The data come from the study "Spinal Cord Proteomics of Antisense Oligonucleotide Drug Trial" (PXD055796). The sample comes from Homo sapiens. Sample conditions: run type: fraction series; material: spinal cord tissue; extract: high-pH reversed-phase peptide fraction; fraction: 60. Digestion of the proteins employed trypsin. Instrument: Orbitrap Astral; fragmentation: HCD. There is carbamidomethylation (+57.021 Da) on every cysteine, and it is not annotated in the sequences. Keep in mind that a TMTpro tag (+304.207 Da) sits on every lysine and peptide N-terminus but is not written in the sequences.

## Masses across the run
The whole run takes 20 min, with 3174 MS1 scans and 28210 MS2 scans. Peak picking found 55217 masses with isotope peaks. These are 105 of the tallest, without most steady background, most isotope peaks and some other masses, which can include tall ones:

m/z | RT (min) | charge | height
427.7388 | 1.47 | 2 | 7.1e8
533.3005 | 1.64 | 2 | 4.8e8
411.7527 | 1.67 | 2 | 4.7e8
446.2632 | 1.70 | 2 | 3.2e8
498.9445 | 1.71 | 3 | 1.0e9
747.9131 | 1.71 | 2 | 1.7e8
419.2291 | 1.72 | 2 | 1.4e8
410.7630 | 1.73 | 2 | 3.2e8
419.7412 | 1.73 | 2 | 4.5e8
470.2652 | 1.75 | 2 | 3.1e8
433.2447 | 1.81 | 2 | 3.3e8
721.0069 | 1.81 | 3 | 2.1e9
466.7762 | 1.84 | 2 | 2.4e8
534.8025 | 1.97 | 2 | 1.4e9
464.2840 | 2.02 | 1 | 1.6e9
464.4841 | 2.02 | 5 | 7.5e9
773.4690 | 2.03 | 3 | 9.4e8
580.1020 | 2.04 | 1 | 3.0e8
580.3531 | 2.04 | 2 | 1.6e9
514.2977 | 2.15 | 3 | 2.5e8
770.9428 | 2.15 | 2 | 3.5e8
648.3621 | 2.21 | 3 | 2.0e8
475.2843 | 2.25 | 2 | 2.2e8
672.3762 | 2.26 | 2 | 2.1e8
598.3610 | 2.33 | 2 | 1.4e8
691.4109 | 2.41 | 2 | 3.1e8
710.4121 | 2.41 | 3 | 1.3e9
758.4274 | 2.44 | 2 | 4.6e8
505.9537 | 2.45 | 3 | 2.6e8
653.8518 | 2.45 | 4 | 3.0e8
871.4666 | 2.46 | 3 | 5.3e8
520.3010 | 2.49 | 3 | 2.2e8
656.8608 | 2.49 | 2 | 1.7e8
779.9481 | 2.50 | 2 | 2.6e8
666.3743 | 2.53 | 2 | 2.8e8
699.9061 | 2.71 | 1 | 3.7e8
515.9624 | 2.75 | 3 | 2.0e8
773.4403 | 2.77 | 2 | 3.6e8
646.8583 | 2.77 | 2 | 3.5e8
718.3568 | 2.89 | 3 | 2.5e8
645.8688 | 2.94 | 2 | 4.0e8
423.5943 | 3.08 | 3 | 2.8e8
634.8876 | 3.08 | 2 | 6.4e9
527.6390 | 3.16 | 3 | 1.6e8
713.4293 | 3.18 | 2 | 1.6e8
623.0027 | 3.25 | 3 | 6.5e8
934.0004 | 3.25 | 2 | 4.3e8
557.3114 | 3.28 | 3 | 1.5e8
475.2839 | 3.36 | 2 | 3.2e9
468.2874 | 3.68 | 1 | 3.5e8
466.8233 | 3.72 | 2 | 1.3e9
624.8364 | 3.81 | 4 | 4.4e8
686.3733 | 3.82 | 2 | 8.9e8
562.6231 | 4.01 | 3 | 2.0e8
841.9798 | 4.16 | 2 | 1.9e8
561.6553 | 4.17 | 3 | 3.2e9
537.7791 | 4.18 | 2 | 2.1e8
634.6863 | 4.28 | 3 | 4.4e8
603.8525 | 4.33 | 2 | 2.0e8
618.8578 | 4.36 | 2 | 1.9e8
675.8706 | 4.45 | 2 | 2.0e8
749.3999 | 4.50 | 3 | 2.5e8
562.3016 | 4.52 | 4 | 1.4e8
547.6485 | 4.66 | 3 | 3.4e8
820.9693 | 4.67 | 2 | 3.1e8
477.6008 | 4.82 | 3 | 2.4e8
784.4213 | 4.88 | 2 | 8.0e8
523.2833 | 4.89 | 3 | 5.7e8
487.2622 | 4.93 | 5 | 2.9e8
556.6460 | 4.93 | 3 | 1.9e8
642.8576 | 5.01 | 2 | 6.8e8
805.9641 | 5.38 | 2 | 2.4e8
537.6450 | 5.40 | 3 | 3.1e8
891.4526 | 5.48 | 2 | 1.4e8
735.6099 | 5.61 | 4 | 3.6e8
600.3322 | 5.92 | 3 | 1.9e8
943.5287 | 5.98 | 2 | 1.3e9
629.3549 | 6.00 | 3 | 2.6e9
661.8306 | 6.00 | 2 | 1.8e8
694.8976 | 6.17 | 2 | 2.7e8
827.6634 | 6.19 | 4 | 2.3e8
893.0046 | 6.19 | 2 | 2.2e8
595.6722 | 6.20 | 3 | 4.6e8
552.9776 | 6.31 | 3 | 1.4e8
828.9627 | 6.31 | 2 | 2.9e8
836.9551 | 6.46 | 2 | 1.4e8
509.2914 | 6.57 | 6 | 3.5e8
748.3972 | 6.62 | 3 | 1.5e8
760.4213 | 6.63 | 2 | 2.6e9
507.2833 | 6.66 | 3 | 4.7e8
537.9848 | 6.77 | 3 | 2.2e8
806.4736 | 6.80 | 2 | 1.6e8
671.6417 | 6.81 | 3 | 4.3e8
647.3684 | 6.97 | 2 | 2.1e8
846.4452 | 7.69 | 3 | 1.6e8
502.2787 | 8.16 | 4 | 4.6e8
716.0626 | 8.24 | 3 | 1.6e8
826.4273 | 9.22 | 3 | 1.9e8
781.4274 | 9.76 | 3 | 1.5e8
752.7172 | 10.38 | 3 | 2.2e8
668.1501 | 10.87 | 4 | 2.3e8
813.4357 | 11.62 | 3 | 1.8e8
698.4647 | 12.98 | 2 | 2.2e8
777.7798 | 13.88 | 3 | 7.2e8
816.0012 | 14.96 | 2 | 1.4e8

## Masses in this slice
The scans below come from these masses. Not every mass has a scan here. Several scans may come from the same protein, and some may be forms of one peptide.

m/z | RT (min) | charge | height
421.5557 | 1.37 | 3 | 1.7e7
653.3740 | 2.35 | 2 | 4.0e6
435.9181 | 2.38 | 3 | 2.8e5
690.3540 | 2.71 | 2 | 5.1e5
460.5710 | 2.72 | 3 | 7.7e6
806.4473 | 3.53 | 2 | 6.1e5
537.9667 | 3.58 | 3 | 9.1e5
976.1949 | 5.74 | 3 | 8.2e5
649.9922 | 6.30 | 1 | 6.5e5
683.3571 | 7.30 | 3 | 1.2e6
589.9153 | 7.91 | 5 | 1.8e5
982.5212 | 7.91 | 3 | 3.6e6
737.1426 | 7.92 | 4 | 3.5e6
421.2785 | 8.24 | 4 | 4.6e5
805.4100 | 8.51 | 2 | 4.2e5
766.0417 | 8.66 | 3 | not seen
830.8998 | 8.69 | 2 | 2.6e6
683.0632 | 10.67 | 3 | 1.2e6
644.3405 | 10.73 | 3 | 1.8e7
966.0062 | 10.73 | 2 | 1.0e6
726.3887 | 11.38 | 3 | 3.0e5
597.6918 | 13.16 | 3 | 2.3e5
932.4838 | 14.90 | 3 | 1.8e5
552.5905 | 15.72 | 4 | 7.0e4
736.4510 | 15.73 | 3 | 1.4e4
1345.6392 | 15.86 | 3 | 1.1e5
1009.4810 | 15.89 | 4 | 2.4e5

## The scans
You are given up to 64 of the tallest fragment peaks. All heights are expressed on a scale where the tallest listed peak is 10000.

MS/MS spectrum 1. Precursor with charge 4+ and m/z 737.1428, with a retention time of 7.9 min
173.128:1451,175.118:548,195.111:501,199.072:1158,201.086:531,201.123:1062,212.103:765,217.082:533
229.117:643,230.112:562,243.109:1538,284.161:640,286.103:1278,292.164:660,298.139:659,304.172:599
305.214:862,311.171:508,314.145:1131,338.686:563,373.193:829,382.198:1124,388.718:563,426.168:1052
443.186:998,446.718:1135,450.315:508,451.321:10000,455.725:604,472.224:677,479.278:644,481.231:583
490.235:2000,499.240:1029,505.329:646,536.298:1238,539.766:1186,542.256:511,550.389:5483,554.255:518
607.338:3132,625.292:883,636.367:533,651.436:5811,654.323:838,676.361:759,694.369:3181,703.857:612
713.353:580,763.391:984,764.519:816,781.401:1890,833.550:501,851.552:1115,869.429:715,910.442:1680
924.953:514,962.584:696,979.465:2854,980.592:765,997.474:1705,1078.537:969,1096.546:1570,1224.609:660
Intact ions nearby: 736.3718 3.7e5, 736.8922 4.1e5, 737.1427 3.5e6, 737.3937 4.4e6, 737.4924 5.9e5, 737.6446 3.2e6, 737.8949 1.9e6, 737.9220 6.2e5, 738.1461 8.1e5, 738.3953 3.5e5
Peptide call: SSGASSESVQTVNQAEVESLTVK
Estimated confidence: 99%
Could also be: none close
Fragment ions: 451.321 = y1 | 651.436 = y3 | 550.389 = y2 | 694.369 = b5 | 607.338 = b4 | 979.465 = b8-H2O | 781.401 = b6 | 997.474 = b8 | 910.442 = b7 | 1096.546 = b9 | 243.109 = internal NQ | 173.128 = internal TV-CO | 536.298 = b3 | 199.072 = internal SE-H2O | 314.145 = internal NQA | 851.552 = y5 | 201.123 = internal TV | 443.186 = internal NQAE | 763.391 = b6-H2O | 1078.537 = b9-H2O | 305.214 = whole tag | 764.519 = y4 | 212.103 = internal QT-H2O | 980.592 = y6 | 676.361 = b5-H2O | 962.584 = y6-H2O | 1224.609 = b10 | 479.278 = b2 | 229.117 = internal EV | 230.112 = internal QT | 217.082 = internal SE | 201.086 = internal AE | 833.550 = y5-H2O

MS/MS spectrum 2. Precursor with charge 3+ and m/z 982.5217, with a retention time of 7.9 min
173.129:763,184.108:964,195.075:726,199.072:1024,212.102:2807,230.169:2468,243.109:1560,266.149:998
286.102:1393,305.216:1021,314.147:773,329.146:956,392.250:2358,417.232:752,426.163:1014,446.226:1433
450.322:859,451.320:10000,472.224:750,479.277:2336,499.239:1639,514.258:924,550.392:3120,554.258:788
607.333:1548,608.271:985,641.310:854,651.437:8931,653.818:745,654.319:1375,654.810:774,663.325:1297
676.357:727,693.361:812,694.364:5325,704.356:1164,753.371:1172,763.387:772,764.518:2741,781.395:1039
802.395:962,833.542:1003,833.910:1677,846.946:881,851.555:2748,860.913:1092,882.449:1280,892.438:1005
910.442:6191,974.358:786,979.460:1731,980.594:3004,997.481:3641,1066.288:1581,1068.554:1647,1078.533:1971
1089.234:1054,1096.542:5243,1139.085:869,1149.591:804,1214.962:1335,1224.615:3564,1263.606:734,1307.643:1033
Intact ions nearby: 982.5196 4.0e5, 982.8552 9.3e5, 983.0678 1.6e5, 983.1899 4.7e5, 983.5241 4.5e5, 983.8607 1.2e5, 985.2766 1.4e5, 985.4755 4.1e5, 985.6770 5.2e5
The same neutral mass as scan 1, at another charge and at about the same time. Recurring here: that scan's b9, b10, y1, y2, y3, y4, y5 and y6.
Peptide call: SSGASSESVQTVNQAEVESLTVK
Estimated confidence: 99%
Could also be: none close
Fragment ions: 451.320 = y1 | 651.437 = y3 | 910.442 = b7 | 694.364 = b5 | 1096.542 = b9 | 997.481 = b8 | 1224.615 = b10 | 550.392 = y2 | 980.594 = y6 | 851.555 = y5 | 764.518 = y4 | 392.250 = b1 | 479.277 = b2 | 1078.533 = b9-H2O | 979.460 = b8-H2O | 1068.554 = a9 | 243.109 = internal NQ | 607.333 = b4 | 882.449 = a7 | 781.395 = b6 | 1307.643 = b11-H2O | 305.216 = whole tag | 892.438 = b7-H2O | 833.542 = y5-H2O | 329.146 = internal QAE | 314.147 = internal NQA | 763.387 = b6-H2O | 676.357 = b5-H2O

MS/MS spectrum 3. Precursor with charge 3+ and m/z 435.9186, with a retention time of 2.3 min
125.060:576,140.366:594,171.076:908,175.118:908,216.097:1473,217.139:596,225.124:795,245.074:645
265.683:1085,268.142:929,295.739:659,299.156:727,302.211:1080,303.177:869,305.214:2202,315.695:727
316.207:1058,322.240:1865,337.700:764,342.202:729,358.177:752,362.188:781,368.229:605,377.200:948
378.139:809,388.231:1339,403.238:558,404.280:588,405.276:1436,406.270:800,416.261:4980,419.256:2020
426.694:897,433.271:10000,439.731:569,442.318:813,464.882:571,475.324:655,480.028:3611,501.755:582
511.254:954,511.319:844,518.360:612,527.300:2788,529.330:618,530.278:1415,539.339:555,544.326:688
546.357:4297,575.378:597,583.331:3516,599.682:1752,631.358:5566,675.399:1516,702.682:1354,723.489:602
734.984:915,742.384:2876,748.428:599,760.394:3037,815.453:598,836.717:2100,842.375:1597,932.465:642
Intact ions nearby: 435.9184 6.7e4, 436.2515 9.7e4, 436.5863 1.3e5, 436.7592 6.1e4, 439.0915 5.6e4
Peptide call: QLESQLQR
Estimated confidence: 99%
Could also be: none close
Fragment ions: 433.271 = b1 | 416.261 = y3 | 546.357 = b2 | 760.394 = y6 | 742.384 = y6-H2O | 305.214 = whole tag | 675.399 = b3 | 216.097 = internal SQ | 405.276 = a1 | 175.118 = y1 | 303.177 = y2 | 529.330 = b2-NH3 | 518.360 = a2

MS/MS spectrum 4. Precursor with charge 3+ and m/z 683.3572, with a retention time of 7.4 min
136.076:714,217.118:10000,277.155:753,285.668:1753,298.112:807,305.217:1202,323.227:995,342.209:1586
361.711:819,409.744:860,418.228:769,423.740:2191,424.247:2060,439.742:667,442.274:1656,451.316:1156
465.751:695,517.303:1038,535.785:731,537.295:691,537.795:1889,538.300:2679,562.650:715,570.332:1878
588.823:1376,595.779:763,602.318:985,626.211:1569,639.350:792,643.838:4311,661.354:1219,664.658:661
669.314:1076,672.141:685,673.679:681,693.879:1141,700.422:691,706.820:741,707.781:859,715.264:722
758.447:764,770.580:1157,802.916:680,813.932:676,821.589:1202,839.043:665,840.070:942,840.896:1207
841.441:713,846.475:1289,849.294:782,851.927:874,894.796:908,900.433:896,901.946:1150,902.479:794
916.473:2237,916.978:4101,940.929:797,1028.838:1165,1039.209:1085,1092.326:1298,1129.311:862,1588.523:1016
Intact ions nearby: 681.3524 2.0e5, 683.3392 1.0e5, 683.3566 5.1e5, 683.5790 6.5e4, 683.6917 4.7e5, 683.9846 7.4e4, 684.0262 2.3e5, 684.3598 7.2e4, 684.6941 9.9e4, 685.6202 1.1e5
Peptide call: HQLYIDETVNSNIPT
Estimated confidence: 99%
Could also be: none close
Fragment ions: 217.118 = y2 | 643.838 = b8-H2O²⁺ | 916.978 = b13²⁺ iso1 | 916.473 = b13²⁺ | 423.740 = b4²⁺ | 537.795 = b6²⁺ | 570.332 = b2 | 285.668 = b2²⁺ | 442.274 = b1 | 342.209 = b3²⁺ | 846.475 = b4 | 602.318 = b7²⁺ | 277.155 = b2-NH3²⁺ | 136.076 = imm(Y) | 802.916 = b11²⁺

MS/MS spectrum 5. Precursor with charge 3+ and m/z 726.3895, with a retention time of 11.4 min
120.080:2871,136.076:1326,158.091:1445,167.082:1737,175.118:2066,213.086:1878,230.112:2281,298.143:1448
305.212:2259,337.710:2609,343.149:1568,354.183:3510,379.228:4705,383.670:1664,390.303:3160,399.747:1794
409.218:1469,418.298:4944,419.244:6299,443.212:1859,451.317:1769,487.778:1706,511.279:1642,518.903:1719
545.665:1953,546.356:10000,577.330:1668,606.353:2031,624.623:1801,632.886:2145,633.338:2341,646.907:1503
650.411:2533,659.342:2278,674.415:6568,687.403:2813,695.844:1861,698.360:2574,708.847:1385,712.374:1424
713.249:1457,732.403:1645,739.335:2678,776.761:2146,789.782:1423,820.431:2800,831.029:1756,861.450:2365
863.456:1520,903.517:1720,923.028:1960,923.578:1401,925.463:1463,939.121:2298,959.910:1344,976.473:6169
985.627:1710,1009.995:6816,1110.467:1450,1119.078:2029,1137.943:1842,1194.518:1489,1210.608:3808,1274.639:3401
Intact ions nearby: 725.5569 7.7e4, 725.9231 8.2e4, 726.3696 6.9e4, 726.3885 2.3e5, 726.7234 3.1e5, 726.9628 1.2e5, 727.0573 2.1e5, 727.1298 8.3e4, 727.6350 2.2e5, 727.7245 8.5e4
Peptide call: LQQTQAQVDEVVDIMR
Estimated confidence: 99%
Could also be: none close
Fragment ions: 546.356 = b2 | 674.415 = b3 | 419.244 = y3 | 976.473 = y8 | 418.298 = b1 | 1274.639 = y11 | 390.303 = a1 | 861.450 = y7 | 633.338 = y5 | 305.212 = whole tag | 175.118 = y1 | 443.212 = internal VDEV | 903.517 = b5 | 732.403 = y6 | 158.091 = y1-NH3

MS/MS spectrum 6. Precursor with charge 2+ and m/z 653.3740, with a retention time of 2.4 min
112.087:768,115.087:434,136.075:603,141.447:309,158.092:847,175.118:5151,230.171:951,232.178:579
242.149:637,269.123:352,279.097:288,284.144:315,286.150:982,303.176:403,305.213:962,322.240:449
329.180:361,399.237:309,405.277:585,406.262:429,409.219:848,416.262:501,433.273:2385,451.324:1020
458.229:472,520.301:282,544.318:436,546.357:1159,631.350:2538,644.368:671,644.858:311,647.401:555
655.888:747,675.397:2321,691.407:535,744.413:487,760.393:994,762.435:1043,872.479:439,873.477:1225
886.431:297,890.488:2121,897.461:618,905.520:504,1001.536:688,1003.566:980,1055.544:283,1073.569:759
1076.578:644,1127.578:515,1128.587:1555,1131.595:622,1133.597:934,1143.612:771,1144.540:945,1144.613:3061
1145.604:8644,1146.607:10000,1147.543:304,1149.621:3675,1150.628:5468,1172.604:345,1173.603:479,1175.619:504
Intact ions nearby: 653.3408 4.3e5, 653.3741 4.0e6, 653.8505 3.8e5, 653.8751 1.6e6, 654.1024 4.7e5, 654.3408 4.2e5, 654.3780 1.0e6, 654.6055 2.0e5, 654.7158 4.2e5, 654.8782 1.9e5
The same neutral mass as scan 3, at another charge and at about the same time. The peaks in common include scan 3's b1, b2, b3, y1, y2, y3 and y6.
Peptide call: QLESQLQR
Estimated confidence: 99%
Could also be: none close
Fragment ions: 175.118 = y1 | 631.350 = y5 | 433.273 = b1 | 675.397 = b3 | 890.488 = b5 | 873.477 = y7 | 546.357 = b2 | 762.435 = b4 | 760.393 = y6 | 286.150 = y2-NH3 | 1003.566 = b6 | 305.213 = whole tag | 158.092 = y1-NH3 | 112.087 = imm(R-NH3) | 644.368 = parent-H2O²⁺ | 405.277 = a1 | 647.401 = a3 | 416.262 = y3 | 744.413 = b4-H2O | 872.479 = b5-H2O | 544.318 = y4 | 303.176 = y2 | 329.180 = internal SQL | 644.858 = parent-NH3²⁺ | 399.237 = y3-NH3

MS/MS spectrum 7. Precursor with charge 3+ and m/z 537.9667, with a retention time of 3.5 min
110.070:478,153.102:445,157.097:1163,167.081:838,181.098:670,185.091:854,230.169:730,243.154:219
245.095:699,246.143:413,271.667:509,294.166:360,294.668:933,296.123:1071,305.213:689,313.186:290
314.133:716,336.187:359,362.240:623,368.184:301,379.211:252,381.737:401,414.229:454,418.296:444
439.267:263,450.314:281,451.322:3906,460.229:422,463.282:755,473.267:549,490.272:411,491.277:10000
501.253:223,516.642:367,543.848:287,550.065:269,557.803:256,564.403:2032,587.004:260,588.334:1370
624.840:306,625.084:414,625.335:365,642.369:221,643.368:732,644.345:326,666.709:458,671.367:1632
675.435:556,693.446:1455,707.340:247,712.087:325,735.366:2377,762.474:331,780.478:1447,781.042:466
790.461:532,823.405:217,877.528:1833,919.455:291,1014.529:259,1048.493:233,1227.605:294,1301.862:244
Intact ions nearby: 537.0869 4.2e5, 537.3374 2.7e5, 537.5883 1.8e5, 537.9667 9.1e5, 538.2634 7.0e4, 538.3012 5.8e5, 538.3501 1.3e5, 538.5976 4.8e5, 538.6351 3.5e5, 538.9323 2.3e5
Peptide call: GEPM(+15.99)PSELK
Estimated confidence: 99%
Could also be: none close
Fragment ions: 491.277 = b2 | 451.322 = y1 | 735.366 = b4 | 564.403 = y2 | 877.528 = y5 | 671.367 = b4-CH4SO | 693.446 = y3 | 780.478 = y4 | 588.334 = b3 | 157.097 = internal PS-CO | 296.123 = internal PSE-H2O | 185.091 = internal PS | 167.081 = internal PS-H2O | 463.282 = a2 | 314.133 = internal PSE | 245.095 = internal PM(+15.99) | 305.213 = whole tag | 362.240 = b1 | 675.435 = y3-H2O | 473.267 = b2-H2O | 381.737 = y4-H2O²⁺ | 762.474 = y4-H2O | 919.455 = b6 | 439.267 = y5²⁺ | 1048.493 = b7

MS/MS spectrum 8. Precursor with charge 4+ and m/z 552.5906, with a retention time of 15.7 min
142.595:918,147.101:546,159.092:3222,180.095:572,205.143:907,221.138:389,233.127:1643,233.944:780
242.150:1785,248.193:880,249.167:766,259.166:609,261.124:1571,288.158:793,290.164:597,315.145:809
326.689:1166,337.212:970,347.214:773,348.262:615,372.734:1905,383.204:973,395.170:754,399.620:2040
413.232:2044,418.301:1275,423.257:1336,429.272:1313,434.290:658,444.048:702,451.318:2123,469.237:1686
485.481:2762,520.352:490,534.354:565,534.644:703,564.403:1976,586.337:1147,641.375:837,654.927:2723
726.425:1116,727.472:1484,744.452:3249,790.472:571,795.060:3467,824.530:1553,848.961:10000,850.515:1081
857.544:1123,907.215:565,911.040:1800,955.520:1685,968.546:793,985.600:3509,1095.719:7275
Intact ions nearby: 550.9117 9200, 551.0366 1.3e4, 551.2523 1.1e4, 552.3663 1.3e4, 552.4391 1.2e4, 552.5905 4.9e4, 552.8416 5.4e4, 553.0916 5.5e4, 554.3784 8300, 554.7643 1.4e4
Peptide call: LTGPALQWVIPYIK
Estimated confidence: 99%
Could also be: none close
Fragment ions: 985.600 = b7 | 744.452 = b5 | 159.092 = imm(W) | 451.318 = y1 | 564.403 = y2 | 824.530 = y4 | 727.472 = y3 | 418.301 = b1 | 857.544 = b6 | 434.290 = y1-NH3

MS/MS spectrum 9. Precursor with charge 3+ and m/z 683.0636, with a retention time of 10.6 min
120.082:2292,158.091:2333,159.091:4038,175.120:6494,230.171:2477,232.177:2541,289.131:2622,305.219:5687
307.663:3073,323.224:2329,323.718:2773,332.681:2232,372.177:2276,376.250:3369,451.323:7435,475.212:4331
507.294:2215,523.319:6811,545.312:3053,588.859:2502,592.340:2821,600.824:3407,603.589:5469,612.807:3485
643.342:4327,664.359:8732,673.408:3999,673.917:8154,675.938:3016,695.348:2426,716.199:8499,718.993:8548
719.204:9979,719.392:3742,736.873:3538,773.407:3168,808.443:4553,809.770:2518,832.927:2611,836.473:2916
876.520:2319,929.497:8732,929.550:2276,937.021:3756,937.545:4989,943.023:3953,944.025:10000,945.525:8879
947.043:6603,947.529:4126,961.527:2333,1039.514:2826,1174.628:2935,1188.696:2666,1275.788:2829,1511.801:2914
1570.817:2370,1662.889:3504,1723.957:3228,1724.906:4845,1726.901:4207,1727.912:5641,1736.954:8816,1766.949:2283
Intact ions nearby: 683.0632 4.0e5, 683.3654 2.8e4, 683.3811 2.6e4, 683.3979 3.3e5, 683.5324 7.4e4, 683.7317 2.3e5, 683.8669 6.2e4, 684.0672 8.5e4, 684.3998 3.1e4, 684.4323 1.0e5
Peptide call: AFYKGVAPLWMR
Estimated confidence: 99%
Could also be: none close
Fragment ions: 929.497 = y8 | 523.319 = b2 | 175.120 = y1 | 475.212 = y3-NH3 | 159.091 = imm(W) | 673.408 = b7²⁺ | 937.021 = b11²⁺ | 376.250 = b1 | 773.407 = y6 | 836.473 = y11²⁺ | 289.131 = y2-NH3 | 158.091 = y1-NH3 | 120.082 = imm(F)

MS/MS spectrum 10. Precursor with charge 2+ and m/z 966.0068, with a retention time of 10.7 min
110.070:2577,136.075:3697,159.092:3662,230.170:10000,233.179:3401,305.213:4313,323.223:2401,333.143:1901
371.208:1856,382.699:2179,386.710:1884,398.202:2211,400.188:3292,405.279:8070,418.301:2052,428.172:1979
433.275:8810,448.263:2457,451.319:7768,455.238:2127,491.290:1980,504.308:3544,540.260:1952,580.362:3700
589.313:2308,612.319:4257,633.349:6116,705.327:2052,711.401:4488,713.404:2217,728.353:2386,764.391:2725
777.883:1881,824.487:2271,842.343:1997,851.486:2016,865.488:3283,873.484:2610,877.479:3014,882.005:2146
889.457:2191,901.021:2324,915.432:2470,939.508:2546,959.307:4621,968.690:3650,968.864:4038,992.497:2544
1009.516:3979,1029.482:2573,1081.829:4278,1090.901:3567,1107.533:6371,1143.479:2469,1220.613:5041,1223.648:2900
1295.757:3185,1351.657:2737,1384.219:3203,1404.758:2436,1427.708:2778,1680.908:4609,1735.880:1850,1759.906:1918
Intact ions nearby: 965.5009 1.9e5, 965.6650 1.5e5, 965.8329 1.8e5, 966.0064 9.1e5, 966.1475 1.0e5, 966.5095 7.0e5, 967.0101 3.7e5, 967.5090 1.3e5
Peptide call: QAEMLDDLMEK
Estimated confidence: 99%
Could also be: none close
Fragment ions: 433.275 = b1 | 405.279 = a1 | 451.319 = y1 | 1107.533 = b7 | 633.349 = b3 | 1220.613 = b8 | 711.401 = y3 | 305.213 = whole tag | 580.362 = y2 | 504.308 = b2 | 877.479 = b5 | 1427.708 = y9 | 1351.657 = b9 | 764.391 = b4 | 939.508 = y5 | 992.497 = b6 | 824.487 = y4

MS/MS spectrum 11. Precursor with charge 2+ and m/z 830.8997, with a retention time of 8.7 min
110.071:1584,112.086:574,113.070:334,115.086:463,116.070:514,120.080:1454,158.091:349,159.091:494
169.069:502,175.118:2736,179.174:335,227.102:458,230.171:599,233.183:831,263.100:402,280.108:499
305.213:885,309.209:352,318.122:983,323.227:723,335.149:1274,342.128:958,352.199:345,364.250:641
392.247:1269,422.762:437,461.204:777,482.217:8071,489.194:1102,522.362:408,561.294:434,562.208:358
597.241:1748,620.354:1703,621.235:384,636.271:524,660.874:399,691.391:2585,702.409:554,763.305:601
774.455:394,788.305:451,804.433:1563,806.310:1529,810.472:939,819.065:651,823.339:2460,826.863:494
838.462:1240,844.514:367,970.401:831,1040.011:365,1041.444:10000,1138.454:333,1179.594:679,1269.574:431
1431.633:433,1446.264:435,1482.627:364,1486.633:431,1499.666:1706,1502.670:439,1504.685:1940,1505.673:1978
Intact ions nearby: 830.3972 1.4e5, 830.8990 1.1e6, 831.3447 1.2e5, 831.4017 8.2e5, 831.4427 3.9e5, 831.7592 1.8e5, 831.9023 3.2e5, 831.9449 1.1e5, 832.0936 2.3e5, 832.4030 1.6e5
Peptide call: SLDAFPEDFCR
Estimated confidence: 99%
Could also be: none close
Fragment ions: 1041.444 = y8 | 482.217 = y3 | 175.118 = y1 | 691.391 = b4 | 823.339 = y6 | 597.241 = y4 | 620.354 = b3 | 806.310 = y6-NH3 | 120.080 = imm(F) | 335.149 = y2 | 392.247 = b1 | 838.462 = b5 | 489.194 = internal FPED | 318.122 = y2-NH3 | 342.128 = internal PED | 810.472 = a5 | 305.213 = whole tag | 970.401 = y7 | 1179.594 = b8 | 364.250 = a1 | 112.086 = imm(R-NH3) | 227.102 = internal PE | 1269.574 = y10 | 263.100 = internal DF | 158.091 = y1-NH3 | 1138.454 = y9-H2O

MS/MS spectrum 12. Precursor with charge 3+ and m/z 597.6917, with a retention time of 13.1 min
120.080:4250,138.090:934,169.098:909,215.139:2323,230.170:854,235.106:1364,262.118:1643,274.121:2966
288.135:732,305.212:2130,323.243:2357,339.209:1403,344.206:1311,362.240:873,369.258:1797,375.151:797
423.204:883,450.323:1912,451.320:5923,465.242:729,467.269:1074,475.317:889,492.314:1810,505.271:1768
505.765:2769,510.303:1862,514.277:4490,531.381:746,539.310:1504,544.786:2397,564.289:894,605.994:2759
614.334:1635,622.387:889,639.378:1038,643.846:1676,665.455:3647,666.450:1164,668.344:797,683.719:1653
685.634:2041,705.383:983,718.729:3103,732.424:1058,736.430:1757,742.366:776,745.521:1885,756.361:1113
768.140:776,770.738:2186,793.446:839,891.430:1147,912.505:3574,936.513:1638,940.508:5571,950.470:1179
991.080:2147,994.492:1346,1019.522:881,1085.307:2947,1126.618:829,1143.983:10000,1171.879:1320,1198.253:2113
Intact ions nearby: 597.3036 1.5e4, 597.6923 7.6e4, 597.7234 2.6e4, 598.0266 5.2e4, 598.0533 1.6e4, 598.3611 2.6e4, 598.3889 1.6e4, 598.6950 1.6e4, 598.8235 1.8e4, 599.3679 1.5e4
Peptide call: GIFNGFSVTLK
Estimated confidence: 99%
Could also be: none close
Fragment ions: 451.320 = y1 | 940.508 = b6 | 120.080 = imm(F) | 665.455 = y3 | 305.212 = whole tag | 736.430 = b4 | 475.317 = b2 | 622.387 = b3 | 362.240 = b1 | 793.446 = b5 | 1126.618 = b8

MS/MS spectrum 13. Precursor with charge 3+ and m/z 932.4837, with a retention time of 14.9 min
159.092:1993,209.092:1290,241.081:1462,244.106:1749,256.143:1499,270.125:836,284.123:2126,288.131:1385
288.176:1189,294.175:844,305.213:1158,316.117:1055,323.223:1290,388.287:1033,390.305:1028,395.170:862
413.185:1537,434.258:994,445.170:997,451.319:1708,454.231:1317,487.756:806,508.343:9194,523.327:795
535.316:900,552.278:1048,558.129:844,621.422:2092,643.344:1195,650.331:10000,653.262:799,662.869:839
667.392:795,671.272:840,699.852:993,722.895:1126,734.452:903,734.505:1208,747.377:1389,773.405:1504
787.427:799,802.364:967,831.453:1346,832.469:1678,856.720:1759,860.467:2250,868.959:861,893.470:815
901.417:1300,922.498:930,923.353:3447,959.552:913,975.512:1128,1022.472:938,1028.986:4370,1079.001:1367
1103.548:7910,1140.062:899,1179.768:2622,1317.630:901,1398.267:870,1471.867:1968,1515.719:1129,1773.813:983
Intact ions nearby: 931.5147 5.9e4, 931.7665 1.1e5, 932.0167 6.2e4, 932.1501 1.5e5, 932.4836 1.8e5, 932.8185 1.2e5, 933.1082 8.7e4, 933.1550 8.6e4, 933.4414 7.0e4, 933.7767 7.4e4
Peptide call: ETDPLNEPWEEEWTLLGK with an M+1 precursor
Estimated confidence: 99%
Could also be: none close
Fragment ions: 650.331 = b3 | 508.343 = y2 | 1103.548 = b7 | 860.467 = b5 | 621.422 = y3 | 159.092 = imm(W) | 451.319 = y1 | 832.469 = a5 | 747.377 = b4 | 454.231 = internal PLNE | 734.505 = y4 | 305.213 = whole tag | 1515.719 = b10 | 445.170 = internal WEE | 434.258 = b1 | 1773.813 = b12

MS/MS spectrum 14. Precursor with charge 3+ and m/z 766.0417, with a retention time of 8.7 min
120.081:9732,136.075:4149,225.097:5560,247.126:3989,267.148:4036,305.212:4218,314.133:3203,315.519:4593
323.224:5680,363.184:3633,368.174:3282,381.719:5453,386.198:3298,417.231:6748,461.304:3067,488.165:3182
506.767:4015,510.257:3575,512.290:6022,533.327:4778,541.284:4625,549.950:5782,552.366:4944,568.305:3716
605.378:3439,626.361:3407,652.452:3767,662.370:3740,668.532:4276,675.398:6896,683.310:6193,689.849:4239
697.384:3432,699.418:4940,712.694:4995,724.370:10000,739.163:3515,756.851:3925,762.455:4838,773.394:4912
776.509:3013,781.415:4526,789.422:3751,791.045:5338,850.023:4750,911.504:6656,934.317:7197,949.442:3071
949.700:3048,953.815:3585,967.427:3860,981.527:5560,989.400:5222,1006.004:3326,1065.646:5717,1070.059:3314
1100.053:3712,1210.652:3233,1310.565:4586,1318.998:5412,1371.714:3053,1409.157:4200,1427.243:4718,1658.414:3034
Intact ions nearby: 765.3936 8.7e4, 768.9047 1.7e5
Peptide call: LDEATDSFFQNPDSLHR
Estimated confidence: 90%
Could also be: none close
Fragment ions: 724.370 = y6 | 120.081 = imm(F) | 512.290 = y4 | 533.327 = b2 | 305.212 = whole tag | 662.370 = b3 | 949.442 = y8-NH3

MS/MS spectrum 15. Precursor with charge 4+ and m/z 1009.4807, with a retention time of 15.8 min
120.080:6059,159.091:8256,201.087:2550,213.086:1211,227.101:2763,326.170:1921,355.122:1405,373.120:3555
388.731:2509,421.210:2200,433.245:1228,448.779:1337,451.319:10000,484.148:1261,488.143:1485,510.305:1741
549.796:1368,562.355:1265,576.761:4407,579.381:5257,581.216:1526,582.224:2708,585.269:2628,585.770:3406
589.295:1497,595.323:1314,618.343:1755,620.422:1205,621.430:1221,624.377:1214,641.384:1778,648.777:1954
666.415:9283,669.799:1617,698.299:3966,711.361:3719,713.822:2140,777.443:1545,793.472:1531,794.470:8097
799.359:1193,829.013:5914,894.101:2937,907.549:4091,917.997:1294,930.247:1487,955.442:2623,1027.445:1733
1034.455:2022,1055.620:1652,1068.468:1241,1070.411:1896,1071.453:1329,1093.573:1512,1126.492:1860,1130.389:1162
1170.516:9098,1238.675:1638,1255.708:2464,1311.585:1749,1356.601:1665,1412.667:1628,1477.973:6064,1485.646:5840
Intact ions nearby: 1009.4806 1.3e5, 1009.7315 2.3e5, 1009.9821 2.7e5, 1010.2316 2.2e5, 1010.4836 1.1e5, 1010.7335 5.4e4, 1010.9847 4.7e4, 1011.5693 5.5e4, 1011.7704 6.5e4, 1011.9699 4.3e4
Peptide call: GFSDEDNTWEPEENLDCPDLIAEFLQSQK
Estimated confidence: 90%
Could also be: none close
Fragment ions: 451.319 = y1 | 666.415 = y3 | 1170.516 = b8 | 159.091 = imm(W) | 794.470 = y4 | 120.080 = imm(F) | 1485.646 = b10 | 579.381 = y2 | 907.549 = y5 | 698.299 = internal PEENLD | 711.361 = b4 | 373.120 = internal DCP | 227.101 = internal EP | 955.442 = b6 | 201.087 = internal AE | 388.731 = y4-H2O²⁺ | 326.170 = internal PDL | 1356.601 = b9 | 777.443 = y4-NH3 | 488.143 = internal DCPD | 917.997 = y13-H2O²⁺ | 562.355 = y2-NH3 | 213.086 = internal PD

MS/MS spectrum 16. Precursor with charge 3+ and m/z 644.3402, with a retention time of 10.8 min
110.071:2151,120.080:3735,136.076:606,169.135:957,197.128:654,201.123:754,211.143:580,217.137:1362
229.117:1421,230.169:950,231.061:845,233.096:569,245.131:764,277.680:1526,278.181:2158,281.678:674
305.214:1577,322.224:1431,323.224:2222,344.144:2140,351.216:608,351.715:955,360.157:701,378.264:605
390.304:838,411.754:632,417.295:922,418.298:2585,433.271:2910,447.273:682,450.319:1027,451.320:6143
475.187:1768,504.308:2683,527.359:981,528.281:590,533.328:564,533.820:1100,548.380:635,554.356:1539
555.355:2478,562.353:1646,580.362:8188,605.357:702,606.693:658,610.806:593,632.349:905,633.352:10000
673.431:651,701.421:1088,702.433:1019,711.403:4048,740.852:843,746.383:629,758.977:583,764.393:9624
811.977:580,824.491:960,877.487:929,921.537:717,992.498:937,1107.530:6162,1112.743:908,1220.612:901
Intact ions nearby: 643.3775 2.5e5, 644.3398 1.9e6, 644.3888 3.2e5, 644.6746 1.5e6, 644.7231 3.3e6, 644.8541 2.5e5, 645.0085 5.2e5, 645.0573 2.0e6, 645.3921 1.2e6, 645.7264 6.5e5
The same neutral mass as scan 10, in a different charge state and at about the same time. Shared peaks include that scan's b4, b6, b7, b8, y1, y2, y3 and y4.
Peptide call: QAEMLDDLMEK
Estimated confidence: 99%
Could also be: none close
Fragment ions: 633.352 = b3 | 764.393 = b4 | 580.362 = y2 | 1107.530 = b7 | 451.320 = y1 | 711.403 = y3 | 433.271 = b1 | 504.308 = b2 | 344.144 = internal LDD | 475.187 = internal MLDD | 562.353 = y2-H2O | 305.214 = whole tag | 229.117 = internal LD | 217.137 = internal ML-CO | 824.491 = y4 | 992.498 = b6 | 1220.612 = b8 | 231.061 = internal DD | 245.131 = internal ML | 201.123 = internal LD-CO | 605.357 = a3 | 360.157 = internal MLD | 281.678 = y2-H2O²⁺ | 746.383 = b4-H2O

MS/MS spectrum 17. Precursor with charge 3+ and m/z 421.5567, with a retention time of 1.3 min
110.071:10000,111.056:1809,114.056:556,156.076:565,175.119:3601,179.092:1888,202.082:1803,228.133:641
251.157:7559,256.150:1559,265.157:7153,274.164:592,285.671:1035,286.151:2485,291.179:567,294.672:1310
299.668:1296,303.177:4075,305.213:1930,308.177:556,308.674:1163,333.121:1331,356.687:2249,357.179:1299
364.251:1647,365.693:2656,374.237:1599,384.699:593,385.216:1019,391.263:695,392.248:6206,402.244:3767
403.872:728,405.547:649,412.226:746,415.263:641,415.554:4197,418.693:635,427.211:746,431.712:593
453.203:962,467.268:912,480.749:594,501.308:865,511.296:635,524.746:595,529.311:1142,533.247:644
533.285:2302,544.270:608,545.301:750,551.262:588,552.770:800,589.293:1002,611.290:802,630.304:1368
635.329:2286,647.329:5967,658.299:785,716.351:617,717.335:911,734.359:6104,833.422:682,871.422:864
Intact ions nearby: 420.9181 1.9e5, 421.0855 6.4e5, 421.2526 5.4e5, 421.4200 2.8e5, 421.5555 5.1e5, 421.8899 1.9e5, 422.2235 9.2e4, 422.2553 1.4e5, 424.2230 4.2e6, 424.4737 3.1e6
Peptide call: SHSNMVQR
Estimated confidence: 99%
Could also be: none close
Fragment ions: 110.071 = imm(H) | 265.157 = b2²⁺ | 392.248 = b1 | 734.359 = y6 | 647.329 = y5 | 415.554 = parent-H2O³⁺ | 303.177 = y2 | 402.244 = y3 | 175.119 = y1 | 365.693 = b4²⁺ | 286.151 = y2-NH3 | 533.285 = y4 | 356.687 = b4-H2O²⁺ | 305.213 = whole tag | 202.082 = internal SN | 364.251 = a1 | 256.150 = b2-H2O²⁺ | 630.304 = y5-NH3 | 333.121 = internal SNM | 357.179 = b4-NH3²⁺ | 299.668 = b3-H2O²⁺ | 308.674 = b3²⁺ | 529.311 = b2 | 385.216 = y3-NH3 | 717.335 = y6-NH3 | 501.308 = a2 | 871.422 = y7 | 427.211 = y7-H2O²⁺ | 228.133 = internal VQ | 511.296 = b2-H2O | 716.351 = y6-H2O | 480.749 = b6²⁺

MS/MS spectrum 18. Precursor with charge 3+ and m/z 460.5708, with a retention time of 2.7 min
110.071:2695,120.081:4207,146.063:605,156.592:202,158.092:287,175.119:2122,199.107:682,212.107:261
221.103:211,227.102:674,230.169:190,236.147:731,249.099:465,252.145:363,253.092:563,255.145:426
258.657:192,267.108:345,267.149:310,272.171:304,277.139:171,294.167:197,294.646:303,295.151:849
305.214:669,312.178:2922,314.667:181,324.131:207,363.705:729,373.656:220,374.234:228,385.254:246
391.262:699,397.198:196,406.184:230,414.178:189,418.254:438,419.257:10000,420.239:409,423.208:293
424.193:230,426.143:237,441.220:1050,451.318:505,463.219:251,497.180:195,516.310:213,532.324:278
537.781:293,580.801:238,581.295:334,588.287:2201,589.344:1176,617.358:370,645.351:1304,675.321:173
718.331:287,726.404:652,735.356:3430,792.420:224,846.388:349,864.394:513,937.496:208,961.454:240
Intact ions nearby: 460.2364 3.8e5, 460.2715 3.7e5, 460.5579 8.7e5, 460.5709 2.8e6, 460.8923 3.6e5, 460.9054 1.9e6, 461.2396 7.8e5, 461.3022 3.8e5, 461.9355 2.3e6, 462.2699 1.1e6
Peptide call: NPEFFEHR
Estimated confidence: 99%
Could also be: none close
Fragment ions: 419.257 = b1 | 120.081 = imm(F) | 735.356 = y5 | 312.178 = y2 | 110.071 = imm(H) | 588.287 = y4 | 175.119 = y1 | 645.351 = b3 | 441.220 = y3 | 295.151 = y2-NH3 | 391.262 = a1 | 199.107 = internal PE-CO | 227.102 = internal PE | 305.214 = whole tag | 864.394 = y6 | 249.099 = internal EH-H2O | 617.358 = a3 | 846.388 = y6-H2O | 267.108 = internal EH | 294.646 = y4²⁺ | 423.208 = y3-H2O | 158.092 = y1-NH3 | 718.331 = y5-NH3 | 212.107 = y3-H2O²⁺ | 961.454 = y7 | 424.193 = y3-NH3 | 792.420 = b4 | 516.310 = b2 | 156.592 = y2²⁺ | 294.167 = y2-H2O | 414.178 = internal FEH

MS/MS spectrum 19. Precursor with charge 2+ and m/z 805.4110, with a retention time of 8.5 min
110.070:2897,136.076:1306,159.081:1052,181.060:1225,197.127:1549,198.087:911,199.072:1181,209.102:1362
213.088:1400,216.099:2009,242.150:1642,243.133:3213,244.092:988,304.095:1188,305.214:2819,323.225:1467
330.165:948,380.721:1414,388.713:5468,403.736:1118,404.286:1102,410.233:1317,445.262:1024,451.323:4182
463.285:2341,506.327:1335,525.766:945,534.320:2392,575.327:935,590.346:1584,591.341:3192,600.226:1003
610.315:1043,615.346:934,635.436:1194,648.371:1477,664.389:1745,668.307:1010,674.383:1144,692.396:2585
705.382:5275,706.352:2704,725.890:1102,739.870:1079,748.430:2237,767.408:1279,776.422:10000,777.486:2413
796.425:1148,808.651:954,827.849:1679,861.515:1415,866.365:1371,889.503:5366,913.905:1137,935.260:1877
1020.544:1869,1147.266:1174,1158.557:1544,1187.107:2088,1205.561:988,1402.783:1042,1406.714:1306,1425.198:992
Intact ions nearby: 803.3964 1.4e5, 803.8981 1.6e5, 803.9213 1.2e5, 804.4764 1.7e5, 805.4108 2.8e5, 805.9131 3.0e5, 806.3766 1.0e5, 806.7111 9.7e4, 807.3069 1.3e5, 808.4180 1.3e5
Peptide call: GTAGNALMDGASQL
Estimated confidence: 99%
Could also be: none close
Fragment ions: 776.422 = b6 | 889.503 = b7 | 705.382 = b5 | 243.133 = y2-NH3 | 591.341 = b4 | 305.214 = whole tag | 534.320 = b3 | 463.285 = b2 | 748.430 = a6 | 216.099 = internal GAS | 1020.544 = b8 | 242.150 = y2-H2O | 861.515 = a7 | 506.327 = a3 | 304.095 = internal MDG | 244.092 = internal DGA | 330.165 = y3-NH3 | 198.087 = internal GAS-H2O

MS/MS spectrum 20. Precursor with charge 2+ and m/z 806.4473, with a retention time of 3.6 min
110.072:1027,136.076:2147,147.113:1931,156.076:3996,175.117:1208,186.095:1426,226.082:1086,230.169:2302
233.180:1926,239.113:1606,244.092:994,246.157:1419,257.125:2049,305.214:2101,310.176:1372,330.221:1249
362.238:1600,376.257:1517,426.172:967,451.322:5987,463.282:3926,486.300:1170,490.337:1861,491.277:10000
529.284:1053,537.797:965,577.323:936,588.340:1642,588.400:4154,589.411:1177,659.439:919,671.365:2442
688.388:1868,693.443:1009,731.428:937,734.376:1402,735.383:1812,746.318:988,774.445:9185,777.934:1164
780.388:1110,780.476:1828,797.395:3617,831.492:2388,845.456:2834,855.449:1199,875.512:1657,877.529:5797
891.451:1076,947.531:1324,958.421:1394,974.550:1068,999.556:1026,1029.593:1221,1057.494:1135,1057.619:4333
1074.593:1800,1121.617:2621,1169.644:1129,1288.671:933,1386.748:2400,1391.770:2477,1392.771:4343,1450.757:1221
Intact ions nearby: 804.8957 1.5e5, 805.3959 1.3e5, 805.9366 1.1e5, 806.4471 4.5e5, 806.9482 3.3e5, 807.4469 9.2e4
Same neutral mass as scan 7, in a different charge state and at about the same time. Recurring here: scan 7's b1, b2, y1, y3, y4 and y5.
Peptide call: GEPM(+15.99)PSELK
Estimated confidence: 99%
Could also be: none close
Fragment ions: 491.277 = b2 | 774.445 = parent-CH4SO²⁺ | 451.322 = y1 | 877.529 = y5 | 1057.619 = y7-CH4SO | 463.282 = a2 | 1121.617 = y7 | 671.365 = b4-CH4SO | 305.214 = whole tag | 780.476 = y4 | 362.238 = b1 | 855.449 = b6-CH4SO | 693.443 = y3

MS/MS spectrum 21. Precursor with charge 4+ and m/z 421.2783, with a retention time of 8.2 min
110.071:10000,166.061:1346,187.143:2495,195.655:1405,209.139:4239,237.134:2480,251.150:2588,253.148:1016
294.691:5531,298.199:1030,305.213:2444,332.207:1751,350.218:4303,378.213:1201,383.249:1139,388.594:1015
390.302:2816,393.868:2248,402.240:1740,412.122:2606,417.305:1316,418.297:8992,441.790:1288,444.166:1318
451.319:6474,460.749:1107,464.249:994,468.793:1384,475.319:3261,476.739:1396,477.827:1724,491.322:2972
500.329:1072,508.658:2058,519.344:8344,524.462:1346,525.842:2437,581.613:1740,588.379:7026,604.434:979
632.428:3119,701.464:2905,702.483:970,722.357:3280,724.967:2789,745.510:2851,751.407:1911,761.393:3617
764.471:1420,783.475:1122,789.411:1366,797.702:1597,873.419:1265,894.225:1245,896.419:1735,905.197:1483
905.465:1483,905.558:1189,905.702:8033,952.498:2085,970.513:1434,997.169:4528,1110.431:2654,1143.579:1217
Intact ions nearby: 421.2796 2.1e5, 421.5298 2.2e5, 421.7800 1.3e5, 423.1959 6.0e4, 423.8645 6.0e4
Peptide call: LTLLHVLHK
Estimated confidence: 99%
Could also be: none close
Fragment ions: 110.071 = imm(H) | 418.297 = b1 | 519.344 = b2 | 588.379 = y2 | 451.319 = y1 | 294.691 = y2²⁺ | 350.218 = internal LHV | 209.139 = internal HV-CO | 632.428 = b3 | 491.322 = b6²⁺ | 701.464 = y3 | 745.510 = b4 | 390.302 = a1 | 251.150 = internal LH | 237.134 = internal HV | 305.213 = whole tag | 525.842 = y6²⁺ | 441.790 = b5²⁺ | 388.594 = y7³⁺ | 604.434 = a3

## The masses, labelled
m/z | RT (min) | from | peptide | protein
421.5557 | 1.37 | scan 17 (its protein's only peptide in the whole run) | SHSNMVQR | ITPR2 (rests on one peptide)
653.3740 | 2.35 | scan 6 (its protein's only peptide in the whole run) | QLESQLQR | DRP2 (rests on one peptide)
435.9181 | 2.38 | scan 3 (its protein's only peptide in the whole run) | QLESQLQR | DRP2 (rests on one peptide)
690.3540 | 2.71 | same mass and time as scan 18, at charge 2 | NPEFFEHR | PAPSS1
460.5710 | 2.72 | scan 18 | NPEFFEHR | PAPSS1
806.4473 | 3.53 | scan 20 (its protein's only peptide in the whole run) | GEPM(+15.99)PSELK | GRHPR (rests on one peptide)
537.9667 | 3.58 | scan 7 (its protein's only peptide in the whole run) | GEPM(+15.99)PSELK | GRHPR (rests on one peptide)
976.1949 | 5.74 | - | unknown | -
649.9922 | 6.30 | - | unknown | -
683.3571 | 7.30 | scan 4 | HQLYIDETVNSNIPT | FGB
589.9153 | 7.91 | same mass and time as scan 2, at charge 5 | SSGASSESVQTVNQAEVESLTVK | OXR1
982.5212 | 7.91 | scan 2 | SSGASSESVQTVNQAEVESLTVK | OXR1
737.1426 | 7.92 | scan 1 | SSGASSESVQTVNQAEVESLTVK | OXR1
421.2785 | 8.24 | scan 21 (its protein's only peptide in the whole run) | LTLLHVLHK | TBXAS1 (rests on one peptide)
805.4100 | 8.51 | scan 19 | GTAGNALMDGASQL | FGB
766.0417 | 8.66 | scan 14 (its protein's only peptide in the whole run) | LDEATDSFFQNPDSLHR | DCUN1D2 (rests on one peptide)
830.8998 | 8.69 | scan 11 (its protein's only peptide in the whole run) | SLDAFPEDFCR | SCYL1 (rests on one peptide)
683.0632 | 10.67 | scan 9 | AFYKGVAPLWMR | SLC25A3
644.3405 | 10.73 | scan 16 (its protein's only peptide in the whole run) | QAEMLDDLMEK | AK2 (rests on one peptide)
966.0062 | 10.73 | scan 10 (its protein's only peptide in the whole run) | QAEMLDDLMEK | AK2 (rests on one peptide)
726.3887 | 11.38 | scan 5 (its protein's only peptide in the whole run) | LQQTQAQVDEVVDIMR | VAMP2 (rests on one peptide)
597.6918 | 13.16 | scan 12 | GIFNGFSVTLK | SLC25A3
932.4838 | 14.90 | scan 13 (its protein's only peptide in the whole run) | ETDPLNEPWEEEWTLLGK with an M+1 precursor | MAP4K2 (rests on one peptide)
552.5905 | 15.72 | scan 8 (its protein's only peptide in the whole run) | LTGPALQWVIPYIK | RTL8B (or a close relative) (rests on one peptide)
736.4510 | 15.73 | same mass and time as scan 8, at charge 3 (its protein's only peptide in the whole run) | LTGPALQWVIPYIK | RTL8B (or a close relative) (rests on one peptide)
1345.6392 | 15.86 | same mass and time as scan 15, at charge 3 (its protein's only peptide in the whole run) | GFSDEDNTWEPEENLDCPDLIAEFLQSQK | CBX1 (rests on one peptide)
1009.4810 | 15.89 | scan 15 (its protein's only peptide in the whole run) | GFSDEDNTWEPEENLDCPDLIAEFLQSQK | CBX1 (rests on one peptide)

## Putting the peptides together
- Scans 4 and 19: 2 peptides of Fibrinogen beta chain (FGB, P02675). These scans cover residues 179-193 and 377-390 of its 491 residues.
- Scans 9 and 12: 2 peptides of Solute carrier family 25 member 3 (SLC25A3, Q00325). These scans cover residues 102-112 and 215-226 of its 362 residues.